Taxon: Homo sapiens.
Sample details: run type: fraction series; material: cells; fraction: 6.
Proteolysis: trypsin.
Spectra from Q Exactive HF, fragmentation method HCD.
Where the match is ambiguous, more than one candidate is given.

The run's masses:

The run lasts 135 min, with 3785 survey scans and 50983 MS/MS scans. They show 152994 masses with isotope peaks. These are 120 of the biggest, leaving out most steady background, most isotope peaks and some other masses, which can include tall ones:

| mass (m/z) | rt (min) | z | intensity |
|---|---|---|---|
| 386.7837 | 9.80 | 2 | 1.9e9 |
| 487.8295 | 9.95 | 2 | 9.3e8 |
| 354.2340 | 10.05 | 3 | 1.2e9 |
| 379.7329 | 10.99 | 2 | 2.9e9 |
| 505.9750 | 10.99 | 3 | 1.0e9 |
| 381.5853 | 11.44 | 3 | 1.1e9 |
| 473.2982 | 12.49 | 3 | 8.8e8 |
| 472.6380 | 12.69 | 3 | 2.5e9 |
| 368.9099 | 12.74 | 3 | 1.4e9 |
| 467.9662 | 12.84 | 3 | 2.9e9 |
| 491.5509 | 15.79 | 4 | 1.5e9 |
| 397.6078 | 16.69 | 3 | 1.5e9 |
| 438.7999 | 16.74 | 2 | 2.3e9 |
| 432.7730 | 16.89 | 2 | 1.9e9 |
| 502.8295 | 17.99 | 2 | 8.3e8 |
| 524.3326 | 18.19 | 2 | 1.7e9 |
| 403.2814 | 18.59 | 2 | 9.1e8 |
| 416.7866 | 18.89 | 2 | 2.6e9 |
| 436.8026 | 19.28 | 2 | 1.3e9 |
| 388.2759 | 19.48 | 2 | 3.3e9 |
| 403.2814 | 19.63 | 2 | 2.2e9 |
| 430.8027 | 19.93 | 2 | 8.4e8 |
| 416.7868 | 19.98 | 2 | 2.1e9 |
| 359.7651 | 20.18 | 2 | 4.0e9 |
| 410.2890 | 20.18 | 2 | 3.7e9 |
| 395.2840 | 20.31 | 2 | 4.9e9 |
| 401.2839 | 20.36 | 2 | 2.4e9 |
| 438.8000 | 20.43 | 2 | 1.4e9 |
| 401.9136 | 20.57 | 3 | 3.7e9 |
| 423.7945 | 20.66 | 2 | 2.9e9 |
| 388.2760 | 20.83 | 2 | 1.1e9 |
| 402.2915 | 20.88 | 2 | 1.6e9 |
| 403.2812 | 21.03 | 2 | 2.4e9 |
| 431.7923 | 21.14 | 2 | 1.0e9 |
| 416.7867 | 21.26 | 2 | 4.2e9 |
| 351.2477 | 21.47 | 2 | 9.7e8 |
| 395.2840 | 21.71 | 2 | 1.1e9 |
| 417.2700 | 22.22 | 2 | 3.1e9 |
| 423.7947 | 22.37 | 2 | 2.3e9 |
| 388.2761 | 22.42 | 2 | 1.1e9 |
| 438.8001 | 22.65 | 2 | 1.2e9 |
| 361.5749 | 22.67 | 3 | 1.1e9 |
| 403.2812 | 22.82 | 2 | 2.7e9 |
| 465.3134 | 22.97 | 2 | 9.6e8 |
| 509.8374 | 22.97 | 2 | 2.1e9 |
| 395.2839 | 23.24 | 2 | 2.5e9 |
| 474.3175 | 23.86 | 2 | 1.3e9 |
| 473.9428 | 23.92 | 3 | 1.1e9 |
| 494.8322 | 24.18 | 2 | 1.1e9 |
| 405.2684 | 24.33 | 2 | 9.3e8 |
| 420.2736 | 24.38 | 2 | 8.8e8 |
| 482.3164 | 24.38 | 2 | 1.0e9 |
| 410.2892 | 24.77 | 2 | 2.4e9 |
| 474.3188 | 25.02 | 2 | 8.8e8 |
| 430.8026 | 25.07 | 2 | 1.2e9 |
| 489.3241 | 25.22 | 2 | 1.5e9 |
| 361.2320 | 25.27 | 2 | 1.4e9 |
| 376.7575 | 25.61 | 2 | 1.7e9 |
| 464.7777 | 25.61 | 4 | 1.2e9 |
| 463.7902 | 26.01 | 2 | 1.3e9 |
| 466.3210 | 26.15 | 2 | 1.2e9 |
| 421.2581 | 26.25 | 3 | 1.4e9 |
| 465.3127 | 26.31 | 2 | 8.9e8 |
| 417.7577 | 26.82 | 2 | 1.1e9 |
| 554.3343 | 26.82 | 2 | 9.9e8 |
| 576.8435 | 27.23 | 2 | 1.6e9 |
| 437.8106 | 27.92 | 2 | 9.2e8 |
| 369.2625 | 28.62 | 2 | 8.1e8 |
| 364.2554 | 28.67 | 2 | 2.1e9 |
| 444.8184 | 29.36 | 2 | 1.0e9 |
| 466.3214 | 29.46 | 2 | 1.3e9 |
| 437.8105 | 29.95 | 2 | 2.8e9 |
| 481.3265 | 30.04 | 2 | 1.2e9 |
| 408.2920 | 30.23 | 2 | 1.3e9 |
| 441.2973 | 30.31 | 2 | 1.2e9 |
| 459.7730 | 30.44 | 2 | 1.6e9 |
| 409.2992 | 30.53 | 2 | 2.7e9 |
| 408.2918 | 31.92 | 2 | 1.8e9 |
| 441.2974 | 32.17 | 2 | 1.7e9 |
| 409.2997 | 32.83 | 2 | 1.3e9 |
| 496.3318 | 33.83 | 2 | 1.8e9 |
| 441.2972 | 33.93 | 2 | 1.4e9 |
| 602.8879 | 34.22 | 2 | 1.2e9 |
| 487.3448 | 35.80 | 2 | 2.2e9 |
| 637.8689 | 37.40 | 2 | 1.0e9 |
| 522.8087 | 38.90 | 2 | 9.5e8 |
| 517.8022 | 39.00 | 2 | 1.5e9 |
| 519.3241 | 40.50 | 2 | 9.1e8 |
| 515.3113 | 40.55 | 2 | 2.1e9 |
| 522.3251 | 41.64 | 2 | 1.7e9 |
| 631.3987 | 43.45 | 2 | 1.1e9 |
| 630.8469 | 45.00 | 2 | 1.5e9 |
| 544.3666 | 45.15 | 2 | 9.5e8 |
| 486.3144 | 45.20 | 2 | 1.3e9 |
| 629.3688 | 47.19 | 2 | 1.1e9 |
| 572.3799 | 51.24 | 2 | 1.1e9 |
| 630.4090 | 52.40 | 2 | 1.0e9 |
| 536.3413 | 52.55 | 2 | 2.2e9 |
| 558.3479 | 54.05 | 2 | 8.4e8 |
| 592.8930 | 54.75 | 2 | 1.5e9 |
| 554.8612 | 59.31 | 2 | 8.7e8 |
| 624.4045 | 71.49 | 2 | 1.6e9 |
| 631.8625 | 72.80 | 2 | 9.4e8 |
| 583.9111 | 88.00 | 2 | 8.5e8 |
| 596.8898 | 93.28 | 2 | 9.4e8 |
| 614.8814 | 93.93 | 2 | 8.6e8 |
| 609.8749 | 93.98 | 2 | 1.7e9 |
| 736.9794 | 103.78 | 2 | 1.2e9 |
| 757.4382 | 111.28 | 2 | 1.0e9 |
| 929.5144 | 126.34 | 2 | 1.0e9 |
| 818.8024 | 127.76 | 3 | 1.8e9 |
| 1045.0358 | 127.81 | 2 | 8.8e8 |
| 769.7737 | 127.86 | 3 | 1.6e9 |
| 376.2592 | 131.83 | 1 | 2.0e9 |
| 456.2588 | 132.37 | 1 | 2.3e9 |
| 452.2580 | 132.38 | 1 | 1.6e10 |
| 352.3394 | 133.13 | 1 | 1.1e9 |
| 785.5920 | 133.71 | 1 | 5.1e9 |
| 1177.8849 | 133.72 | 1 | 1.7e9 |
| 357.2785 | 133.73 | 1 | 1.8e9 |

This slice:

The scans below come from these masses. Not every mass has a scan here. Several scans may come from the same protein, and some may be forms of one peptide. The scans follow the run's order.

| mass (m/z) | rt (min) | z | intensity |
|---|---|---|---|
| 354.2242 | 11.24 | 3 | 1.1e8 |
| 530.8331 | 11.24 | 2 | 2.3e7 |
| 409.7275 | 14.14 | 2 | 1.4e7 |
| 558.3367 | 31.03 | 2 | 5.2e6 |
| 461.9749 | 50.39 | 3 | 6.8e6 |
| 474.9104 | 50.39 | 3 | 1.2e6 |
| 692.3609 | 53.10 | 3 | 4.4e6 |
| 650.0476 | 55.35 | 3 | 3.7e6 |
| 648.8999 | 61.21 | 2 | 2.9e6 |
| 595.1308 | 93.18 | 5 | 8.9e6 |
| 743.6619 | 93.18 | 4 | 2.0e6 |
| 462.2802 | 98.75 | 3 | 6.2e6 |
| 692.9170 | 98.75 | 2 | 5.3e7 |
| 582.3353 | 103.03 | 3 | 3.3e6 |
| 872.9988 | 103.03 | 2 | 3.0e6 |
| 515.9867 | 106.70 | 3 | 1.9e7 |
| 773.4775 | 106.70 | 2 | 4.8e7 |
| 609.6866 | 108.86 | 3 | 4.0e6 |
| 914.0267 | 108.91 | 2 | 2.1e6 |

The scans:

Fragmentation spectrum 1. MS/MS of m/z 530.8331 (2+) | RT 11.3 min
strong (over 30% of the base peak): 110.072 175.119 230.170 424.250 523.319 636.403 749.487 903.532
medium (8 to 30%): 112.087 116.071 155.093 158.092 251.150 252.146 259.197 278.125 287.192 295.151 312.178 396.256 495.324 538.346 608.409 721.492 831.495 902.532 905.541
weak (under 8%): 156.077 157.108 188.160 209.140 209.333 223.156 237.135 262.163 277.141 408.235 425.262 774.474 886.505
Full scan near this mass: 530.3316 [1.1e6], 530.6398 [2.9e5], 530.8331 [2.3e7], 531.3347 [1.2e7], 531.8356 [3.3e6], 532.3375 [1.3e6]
Best match: (tmt)-GHVLLHR
Match confidence: 99%
Source protein: N(G),N(G)-dimethylarginine dimethylaminohydrolase 1 (DDAH1, O94760)
Ions assigned: immonium H = 110.072 | y1 = 175.119 | b4 = 636.403 | b3 = 523.319 | b2 = 424.250 | whole tag = 230.170 | b5 = 749.487 | a3 = 495.324 | a2 = 396.256 | y2-NH3 = 295.151 | y1-NH3 = 158.092 | b1 = 287.192 | y2 = 312.178 | LH internal = 251.150 | y4 = 538.346 | a4 = 608.409 | a5 = 721.492 | immonium R-NH3 = 112.087 | a1 = 259.197 | y6 = 774.474 | HV internal = 237.135 | LH-CO internal = 223.156 | y1-H2O = 157.108 | y3-NH3 = 408.235 | HV-CO internal = 209.140 | y3 = 425.262

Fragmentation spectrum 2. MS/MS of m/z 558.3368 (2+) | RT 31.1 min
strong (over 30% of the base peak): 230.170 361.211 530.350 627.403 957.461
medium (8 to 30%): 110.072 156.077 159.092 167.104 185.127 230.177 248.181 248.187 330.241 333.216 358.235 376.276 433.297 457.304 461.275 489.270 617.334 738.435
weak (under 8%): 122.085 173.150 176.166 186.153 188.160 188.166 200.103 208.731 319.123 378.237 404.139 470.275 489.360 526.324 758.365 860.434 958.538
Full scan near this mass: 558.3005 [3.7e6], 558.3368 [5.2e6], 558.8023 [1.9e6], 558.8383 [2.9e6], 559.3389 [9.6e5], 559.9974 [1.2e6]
Best match: (tmt)-MAGGPPK(tmt)
Match confidence: 50%
Not ruled out: (tmt)-MAGPGPK(tmt) (10%); something else (40%)
These differ by one swap of neighbours.
Source protein: Sorting nexin-30 (SNX30, Q5VWJ9), if the peptide is right
Ions assigned (top candidate): whole tag = 230.170 | y4 = 627.403 | b1 = 361.211 | b3 = 489.270 | y1 = 376.276 | a1 = 333.216 | a3 = 461.275 | y6-NH3 = 738.435 | y6++ = 378.237

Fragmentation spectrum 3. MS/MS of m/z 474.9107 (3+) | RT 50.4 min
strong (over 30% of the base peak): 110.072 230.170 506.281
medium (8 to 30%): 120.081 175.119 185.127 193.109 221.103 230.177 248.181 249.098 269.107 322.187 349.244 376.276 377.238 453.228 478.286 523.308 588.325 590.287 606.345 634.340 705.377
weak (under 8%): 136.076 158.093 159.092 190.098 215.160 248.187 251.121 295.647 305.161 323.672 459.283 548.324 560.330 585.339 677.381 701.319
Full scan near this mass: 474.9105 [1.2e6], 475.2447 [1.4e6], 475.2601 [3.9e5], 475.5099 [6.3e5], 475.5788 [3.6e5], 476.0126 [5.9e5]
Best match: (tmt)-FEQAQHMFR
Match confidence: 99%
Source protein: Partitioning defective 3 homolog (PARD3, Q8TEW0)
Ions assigned: immonium H = 110.072 | whole tag = 230.170 | b2 = 506.281 | b3 = 634.340 | immonium F = 120.081 | b1 = 377.238 | y1 = 175.119 | y3 = 453.228 | y4 = 590.287 | a2 = 478.286 | y2 = 322.187 | HM internal = 269.107 | a3 = 606.345 | a1 = 349.244 | b4 = 705.377 | y2-NH3 = 305.161 | y1-NH3 = 158.093 | y5-NH3 = 701.319 | y4++ = 295.647 | a4 = 677.381

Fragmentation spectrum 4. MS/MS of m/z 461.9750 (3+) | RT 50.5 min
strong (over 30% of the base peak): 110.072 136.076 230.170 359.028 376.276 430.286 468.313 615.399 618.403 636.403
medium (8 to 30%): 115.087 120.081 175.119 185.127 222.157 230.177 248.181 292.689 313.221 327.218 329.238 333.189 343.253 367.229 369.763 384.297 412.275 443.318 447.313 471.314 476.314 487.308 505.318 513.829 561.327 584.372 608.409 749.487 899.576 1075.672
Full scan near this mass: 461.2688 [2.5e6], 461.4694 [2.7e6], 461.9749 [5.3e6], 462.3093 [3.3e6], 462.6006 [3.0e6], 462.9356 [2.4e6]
Best match: (tmt)-ILGPRLEK(tmt)
Match confidence: 95%
Source protein: Thioredoxin, mitochondrial (TXN2, Q99757)
Ions assigned: whole tag = 230.170 | y1 = 376.276 | y3 = 618.403 | y2 = 505.318 | b5-NH3 = 749.487 | y2-H2O = 487.308 | b1 = 343.253

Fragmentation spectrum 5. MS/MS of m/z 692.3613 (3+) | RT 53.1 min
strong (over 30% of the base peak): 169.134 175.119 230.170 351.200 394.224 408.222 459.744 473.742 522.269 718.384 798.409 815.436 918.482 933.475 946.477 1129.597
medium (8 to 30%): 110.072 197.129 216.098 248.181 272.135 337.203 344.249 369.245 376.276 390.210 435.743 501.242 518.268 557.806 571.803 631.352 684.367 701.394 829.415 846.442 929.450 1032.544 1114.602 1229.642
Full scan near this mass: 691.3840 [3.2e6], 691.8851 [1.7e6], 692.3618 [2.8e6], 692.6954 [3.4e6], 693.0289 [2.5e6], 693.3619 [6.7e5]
Best match: (tmt)-RWENMPVSQSLQTNR
Match confidence: 99%
Source protein: Vacuolar protein-sorting-associated protein 36 (VPS36, Q86VN1)
Ions assigned: y8 = 933.475 | b4++ = 408.222 | a5 = 918.482 | b6++ = 522.269 | b4 = 815.436 | b4-NH3 = 798.409 | y6 = 718.384 | whole tag = 230.170 | b5++ = 473.742 | y10 = 1129.597 | PV-CO internal = 169.134 | b3++ = 351.200 | y1 = 175.119 | b5 = 946.477 | y9 = 1032.544 | b3-NH3 = 684.367 | SQ internal = 216.098 | y4 = 518.268 | y7 = 846.442 | y5 = 631.352 | b5-NH3 = 929.450 | b8 = 1229.642 | b7++ = 571.803 | b3 = 701.394 | y3 = 390.210 | y2-NH3 = 272.135 | y7-NH3 = 829.415 | PV internal = 197.129 | y4-NH3 = 501.242

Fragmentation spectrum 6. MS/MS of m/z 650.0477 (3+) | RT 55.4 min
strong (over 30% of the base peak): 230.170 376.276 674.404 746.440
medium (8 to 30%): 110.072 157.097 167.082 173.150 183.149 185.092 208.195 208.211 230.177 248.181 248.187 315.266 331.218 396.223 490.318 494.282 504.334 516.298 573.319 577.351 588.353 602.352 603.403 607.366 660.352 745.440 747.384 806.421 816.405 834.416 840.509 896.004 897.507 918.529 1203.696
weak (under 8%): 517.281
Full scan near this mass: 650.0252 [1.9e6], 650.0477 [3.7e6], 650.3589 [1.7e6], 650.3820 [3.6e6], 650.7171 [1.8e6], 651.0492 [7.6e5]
Best match: (tmt)-TYLRPITEAPSNK(tmt)
Match confidence: 99%
Source protein: DENN domain-containing protein 4C (DENND4C, Q5VZ89)
Ions assigned: whole tag = 230.170 | y1 = 376.276 | b4-NH3 = 746.440 | y4 = 674.404 | b2 = 494.282 | y3 = 577.351 | y5 = 745.440 | b8++ = 602.352 | b3 = 607.366 | y2 = 490.318 | b8 = 1203.696 | b1 = 331.218
Likely also present: (tmt)-SAQGSSSPVPSMVQK(tmt) (3+, m/z 650.02): y2 = 504.334 | b3 = 516.298 | b4 = 573.319 | y3 = 603.403 | b5 = 660.352 | b6 = 747.384 | b7 = 834.416 | y6 = 918.529

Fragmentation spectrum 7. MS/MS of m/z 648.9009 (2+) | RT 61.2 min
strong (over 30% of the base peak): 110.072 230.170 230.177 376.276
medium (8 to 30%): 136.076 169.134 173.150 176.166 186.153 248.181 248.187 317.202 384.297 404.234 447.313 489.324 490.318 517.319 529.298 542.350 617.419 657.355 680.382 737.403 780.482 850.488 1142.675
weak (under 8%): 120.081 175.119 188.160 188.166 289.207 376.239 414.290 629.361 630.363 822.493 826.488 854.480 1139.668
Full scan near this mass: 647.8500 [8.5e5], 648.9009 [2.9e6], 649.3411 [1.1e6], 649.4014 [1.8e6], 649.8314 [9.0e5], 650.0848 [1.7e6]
Best match: (tmt)-SSLYGIAK(tmt)
Match confidence: 99%
Source protein: DENN domain-containing protein 4C (DENND4C, Q5VZ89)
Ions assigned: whole tag = 230.170 | y1 = 376.276 | b5 = 737.403 | b2 = 404.234 | y2 = 447.313 | b3 = 517.319 | y4 = 617.419 | a3 = 489.324 | immonium Y = 136.076 | b4 = 680.382 | y5 = 780.482 | b6 = 850.488 | b1 = 317.202 | a6 = 822.493 | a2 = 376.239 | a1 = 289.207

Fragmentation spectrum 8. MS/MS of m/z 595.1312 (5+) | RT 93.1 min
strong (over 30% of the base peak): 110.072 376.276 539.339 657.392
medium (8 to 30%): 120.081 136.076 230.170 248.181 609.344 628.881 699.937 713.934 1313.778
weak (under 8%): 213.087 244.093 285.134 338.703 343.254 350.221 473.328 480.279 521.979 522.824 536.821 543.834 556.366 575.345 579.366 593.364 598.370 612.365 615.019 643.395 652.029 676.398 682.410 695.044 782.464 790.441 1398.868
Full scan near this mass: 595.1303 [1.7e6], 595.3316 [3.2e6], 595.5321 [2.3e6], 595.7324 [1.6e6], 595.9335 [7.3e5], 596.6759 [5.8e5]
Best match: (tmt)-LAERPYIIAGLHFDQEVNHYK(tmt)
Match confidence: 99%
Source protein: Ethanolamine-phosphate cytidylyltransferase (PCYT2, Q99447)
Ions assigned: immonium H = 110.072 | b10++ = 657.392 | y1 = 376.276 | y2 = 539.339 | b11++ = 713.934 | whole tag = 230.170 | immonium F = 120.081 | b14+++ = 609.344 | immonium Y = 136.076 | b9++ = 628.881 | b10 = 1313.778 | y3 = 676.398 | b8++ = 593.364 | b7++ = 536.821 | b1 = 343.254 | y3++ = 338.703 | b15+++ = 652.029 | y4 = 790.441 | b4-NH3 = 682.410 | b4++ = 350.221 | b12+++ = 521.979 | DQ internal = 244.093 | b16+++ = 695.044 | b12++ = 782.464 | HF internal = 285.134 | b6++ = 480.279

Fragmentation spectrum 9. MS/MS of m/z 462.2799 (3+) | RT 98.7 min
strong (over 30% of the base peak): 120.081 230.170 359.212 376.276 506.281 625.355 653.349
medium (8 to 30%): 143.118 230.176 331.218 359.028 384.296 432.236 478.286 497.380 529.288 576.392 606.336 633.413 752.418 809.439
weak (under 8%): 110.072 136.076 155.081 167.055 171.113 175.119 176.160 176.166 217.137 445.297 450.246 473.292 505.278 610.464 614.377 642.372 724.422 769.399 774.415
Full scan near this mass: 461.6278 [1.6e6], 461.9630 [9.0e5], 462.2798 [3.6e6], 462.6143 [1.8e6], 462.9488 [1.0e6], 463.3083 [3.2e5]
Best match: (tmt)-EFFVGLSK(tmt)
Match confidence: 99%
Source protein: N(G),N(G)-dimethylarginine dimethylaminohydrolase 1 (DDAH1, O94760) (or a close relative)
Ions assigned: b2 = 506.281 | b3 = 653.349 | b1 = 359.212 | immonium F = 120.081 | whole tag = 230.170 | a3 = 625.355 | y1 = 376.276 | y4 = 633.413 | a2 = 478.286 | GL-CO internal = 143.118 | b5 = 809.439 | a1 = 331.218 | b4 = 752.418 | y3 = 576.392 | a4 = 724.422 | y2-H2O = 445.297 | GL internal = 171.113

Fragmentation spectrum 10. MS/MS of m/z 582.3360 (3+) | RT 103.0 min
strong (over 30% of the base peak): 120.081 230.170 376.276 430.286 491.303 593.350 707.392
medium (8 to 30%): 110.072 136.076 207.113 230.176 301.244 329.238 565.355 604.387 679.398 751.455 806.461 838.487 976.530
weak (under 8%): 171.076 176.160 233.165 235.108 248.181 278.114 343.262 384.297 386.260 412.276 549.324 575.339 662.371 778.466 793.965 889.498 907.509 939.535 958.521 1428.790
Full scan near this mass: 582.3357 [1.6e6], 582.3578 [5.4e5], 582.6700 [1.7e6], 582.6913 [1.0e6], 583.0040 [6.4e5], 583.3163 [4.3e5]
Best match: (tmt)-VTYNVTSFIDK(tmt)
Match confidence: 99%
Source protein: Unconventional myosin-Ia (MYO1A, Q9UBC5)
Ions assigned: b4 = 707.392 | y1 = 376.276 | immonium F = 120.081 | y2 = 491.303 | whole tag = 230.170 | b2 = 430.286 | b3 = 593.350 | y3 = 604.387 | immonium Y = 136.076 | b1 = 329.238 | a4 = 679.398 | b5 = 806.461 | SF-CO internal = 207.113 | y5 = 838.487 | a1 = 301.244 | y4 = 751.455 | a3 = 565.355 | b7-H2O = 976.530 | a5 = 778.466 | b2-H2O = 412.276 | b3-H2O = 575.339 | b6-H2O = 889.498 | b6 = 907.509 | YN internal = 278.114 | y6 = 939.535 | SF internal = 235.108

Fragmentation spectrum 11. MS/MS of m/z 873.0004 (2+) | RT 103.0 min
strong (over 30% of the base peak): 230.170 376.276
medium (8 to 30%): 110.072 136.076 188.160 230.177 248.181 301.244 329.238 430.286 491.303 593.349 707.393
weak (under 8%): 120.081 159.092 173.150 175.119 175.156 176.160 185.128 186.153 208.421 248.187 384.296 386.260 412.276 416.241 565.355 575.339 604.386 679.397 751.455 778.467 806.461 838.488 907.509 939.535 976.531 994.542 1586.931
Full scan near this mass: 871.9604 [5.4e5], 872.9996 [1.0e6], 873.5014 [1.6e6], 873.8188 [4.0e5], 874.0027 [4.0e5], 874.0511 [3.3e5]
Same neutral mass as scan 10, in a different charge state and at about the same time. The peaks in common include scan 10's b5, b6, y1, y2, y3, y4, y5 and y6.
Best match: (tmt)-VTYNVTSFIDK(tmt)
Match confidence: 99%
Source protein: Unconventional myosin-Ia (MYO1A, Q9UBC5)
Ions assigned: whole tag = 230.170 | y1 = 376.276 | b1 = 329.238 | b4 = 707.393 | a1 = 301.244 | b2 = 430.286 | y2 = 491.303 | immonium Y = 136.076 | b3 = 593.349 | y6 = 939.535 | b5 = 806.461 | immonium F = 120.081 | y3 = 604.386 | y5 = 838.488 | a5 = 778.467 | a3 = 565.355 | a4 = 679.397 | y4 = 751.455 | b7-H2O = 976.531 | b6 = 907.509 | b2-H2O = 412.276 | b7 = 994.542 | b3-H2O = 575.339

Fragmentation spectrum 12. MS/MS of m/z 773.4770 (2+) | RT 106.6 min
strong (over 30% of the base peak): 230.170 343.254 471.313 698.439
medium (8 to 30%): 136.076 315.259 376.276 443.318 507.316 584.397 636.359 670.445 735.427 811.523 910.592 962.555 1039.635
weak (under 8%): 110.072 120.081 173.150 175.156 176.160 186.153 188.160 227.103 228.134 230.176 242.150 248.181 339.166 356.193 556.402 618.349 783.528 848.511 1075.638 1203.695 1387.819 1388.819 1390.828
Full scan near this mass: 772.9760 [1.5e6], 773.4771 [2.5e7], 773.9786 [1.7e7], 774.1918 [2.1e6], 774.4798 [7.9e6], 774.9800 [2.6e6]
Best match: (tmt)-LQLNIVEMK(tmt)
Match confidence: 99%
Source protein: N(G),N(G)-dimethylarginine dimethylaminohydrolase 1 (DDAH1, O94760)
Ions assigned: whole tag = 230.170 | b4 = 698.439 | b2 = 471.313 | b1 = 343.254 | y1 = 376.276 | y2 = 507.316 | a1 = 315.259 | b5 = 811.523 | y3 = 636.359 | y4 = 735.427 | b3 = 584.397 | b7 = 1039.635 | b6 = 910.592 | y6 = 962.555 | a2 = 443.318 | a4 = 670.445 | a5 = 783.528 | y5 = 848.511 | a3 = 556.402 | LN internal = 228.134 | QLN internal = 356.193 | y7 = 1075.638 | QL internal = 242.150 | y8 = 1203.695 | y3-H2O = 618.349

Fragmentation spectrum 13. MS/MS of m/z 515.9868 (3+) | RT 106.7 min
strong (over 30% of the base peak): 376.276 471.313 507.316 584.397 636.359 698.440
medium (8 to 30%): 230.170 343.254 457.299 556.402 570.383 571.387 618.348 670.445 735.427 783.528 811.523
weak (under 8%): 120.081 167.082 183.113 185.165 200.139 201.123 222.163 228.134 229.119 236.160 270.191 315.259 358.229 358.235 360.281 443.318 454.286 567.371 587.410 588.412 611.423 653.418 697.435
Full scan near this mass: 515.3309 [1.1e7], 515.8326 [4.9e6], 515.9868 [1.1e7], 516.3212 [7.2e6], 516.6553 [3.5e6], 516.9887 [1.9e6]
Same neutral mass as scan 12, in a different charge state and at about the same time. Shared peaks include scan 12's b2, b3, b4, b5, y1, y2, y3 and y4.
Best match: (tmt)-LQLNIVEMK(tmt)
Match confidence: 99%
Source protein: N(G),N(G)-dimethylarginine dimethylaminohydrolase 1 (DDAH1, O94760)
Ions assigned: b4 = 698.440 | b2 = 471.313 | y3 = 636.359 | y1 = 376.276 | y2 = 507.316 | b3 = 584.397 | whole tag = 230.170 | b1 = 343.254 | a4 = 670.445 | b5 = 811.523 | y3-H2O = 618.348 | y4 = 735.427 | a5 = 783.528 | a3 = 556.402 | VE-CO internal = 201.123 | a1 = 315.259 | a2 = 443.318 | LN internal = 228.134 | VE internal = 229.119 | b2-NH3 = 454.286 | b3-NH3 = 567.371 | LN-CO internal = 200.139

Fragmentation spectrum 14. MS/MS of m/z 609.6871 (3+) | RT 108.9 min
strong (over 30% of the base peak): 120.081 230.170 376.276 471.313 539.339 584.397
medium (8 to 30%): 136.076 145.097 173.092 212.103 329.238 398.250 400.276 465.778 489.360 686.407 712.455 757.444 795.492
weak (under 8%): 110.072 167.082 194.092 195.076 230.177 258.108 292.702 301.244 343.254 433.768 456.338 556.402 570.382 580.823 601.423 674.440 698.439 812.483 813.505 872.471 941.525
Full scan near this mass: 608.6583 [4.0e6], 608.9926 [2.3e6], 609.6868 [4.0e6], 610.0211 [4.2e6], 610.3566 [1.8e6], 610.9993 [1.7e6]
Best match: (tmt)-VAALQTAADAFYK(tmt)
Match confidence: 99%
Source protein: Vacuolar protein sorting-associated protein 16 homolog (VPS16, Q9H269)
Ions assigned: b3 = 471.313 | b4 = 584.397 | y1 = 376.276 | y2 = 539.339 | whole tag = 230.170 | immonium F = 120.081 | b5 = 712.455 | b2 = 400.276 | y3 = 686.407 | b6-H2O = 795.492 | immonium Y = 136.076 | y4 = 757.444 | b1 = 329.238 | TA internal = 173.092 | TA-CO internal = 145.097 | AAD internal = 258.108 | y5 = 872.471 | a4 = 556.402 | a1 = 301.244 | b6 = 813.505

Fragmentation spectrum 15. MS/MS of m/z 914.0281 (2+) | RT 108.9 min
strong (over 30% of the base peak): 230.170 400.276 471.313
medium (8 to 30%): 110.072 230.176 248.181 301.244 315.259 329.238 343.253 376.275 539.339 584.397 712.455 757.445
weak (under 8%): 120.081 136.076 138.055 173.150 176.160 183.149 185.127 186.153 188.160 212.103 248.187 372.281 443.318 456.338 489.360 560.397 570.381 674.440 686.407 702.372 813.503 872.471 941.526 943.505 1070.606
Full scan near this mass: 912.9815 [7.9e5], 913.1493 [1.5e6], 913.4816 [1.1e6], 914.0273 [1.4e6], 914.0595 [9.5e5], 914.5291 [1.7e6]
The same neutral mass as scan 14, at another charge and at about the same time. Recurring here: that scan's b4, b5, b6, y1, y2, y3, y4 and y5.
Best match: (tmt)-VAALQTAADAFYK(tmt)
Match confidence: 99%
Source protein: Vacuolar protein sorting-associated protein 16 homolog (VPS16, Q9H269)
Ions assigned: whole tag = 230.170 | b3 = 471.313 | b2 = 400.276 | y1 = 376.275 | b1 = 329.238 | a1 = 301.244 | y4 = 757.445 | b4 = 584.397 | y2 = 539.339 | b5 = 712.455 | immonium Y = 136.076 | y3 = 686.407 | immonium F = 120.081 | b9 = 1070.606 | b6 = 813.503 | a2 = 372.281 | a3 = 443.318 | y5 = 872.471 | AL internal = 185.127 | y6 = 943.505

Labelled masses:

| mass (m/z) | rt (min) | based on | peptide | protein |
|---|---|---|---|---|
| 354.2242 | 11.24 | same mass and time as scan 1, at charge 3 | (tmt)-GHVLLHR | DDAH1 |
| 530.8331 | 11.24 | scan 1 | (tmt)-GHVLLHR | DDAH1 |
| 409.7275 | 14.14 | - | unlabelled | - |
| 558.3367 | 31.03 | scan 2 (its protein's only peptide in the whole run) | (tmt)-MAGGPPK(tmt) (only a guess) | SNX30, if the peptide is right (rests on one peptide) |
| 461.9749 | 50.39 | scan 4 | (tmt)-ILGPRLEK(tmt) | TXN2 |
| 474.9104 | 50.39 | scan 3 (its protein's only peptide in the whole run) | (tmt)-FEQAQHMFR | PARD3 (rests on one peptide) |
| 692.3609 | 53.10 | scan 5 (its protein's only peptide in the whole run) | (tmt)-RWENMPVSQSLQTNR | VPS36 (rests on one peptide) |
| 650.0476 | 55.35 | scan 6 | (tmt)-TYLRPITEAPSNK(tmt) | DENND4C |
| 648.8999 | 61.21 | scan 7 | (tmt)-SSLYGIAK(tmt) | DENND4C |
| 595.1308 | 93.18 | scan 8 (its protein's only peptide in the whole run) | (tmt)-LAERPYIIAGLHFDQEVNHYK(tmt) | PCYT2 (rests on one peptide) |
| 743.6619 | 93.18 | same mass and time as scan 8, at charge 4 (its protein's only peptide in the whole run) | (tmt)-LAERPYIIAGLHFDQEVNHYK(tmt) | PCYT2 (rests on one peptide) |
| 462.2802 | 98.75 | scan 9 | (tmt)-EFFVGLSK(tmt) | DDAH1 (or a close relative) |
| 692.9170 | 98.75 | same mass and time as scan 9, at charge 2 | (tmt)-EFFVGLSK(tmt) | DDAH1 (or a close relative) |
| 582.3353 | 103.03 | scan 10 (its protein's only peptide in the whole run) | (tmt)-VTYNVTSFIDK(tmt) | MYO1A (rests on one peptide) |
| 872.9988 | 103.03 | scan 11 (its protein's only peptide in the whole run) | (tmt)-VTYNVTSFIDK(tmt) | MYO1A (rests on one peptide) |
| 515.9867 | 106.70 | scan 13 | (tmt)-LQLNIVEMK(tmt) | DDAH1 |
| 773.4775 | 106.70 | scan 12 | (tmt)-LQLNIVEMK(tmt) | DDAH1 |
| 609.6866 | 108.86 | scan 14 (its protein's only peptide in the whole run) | (tmt)-VAALQTAADAFYK(tmt) | VPS16 (rests on one peptide) |
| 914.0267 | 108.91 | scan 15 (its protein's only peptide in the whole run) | (tmt)-VAALQTAADAFYK(tmt) | VPS16 (rests on one peptide) |

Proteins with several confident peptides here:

- Scans 1, 9, 12 and 13: 3 peptides of N(G),N(G)-dimethylarginine dimethylaminohydrolase 1 (DDAH1, O94760). These scans cover residues 112-120, 137-144 and 231-237 of its 285 residues. 1 of the peptides could also come from a close relative.
- Scans 6 and 7: 2 peptides of DENN domain-containing protein 4C (DENND4C, Q5VZ89). These scans cover residues 579-591 and 1183-1190 of its 1909 residues.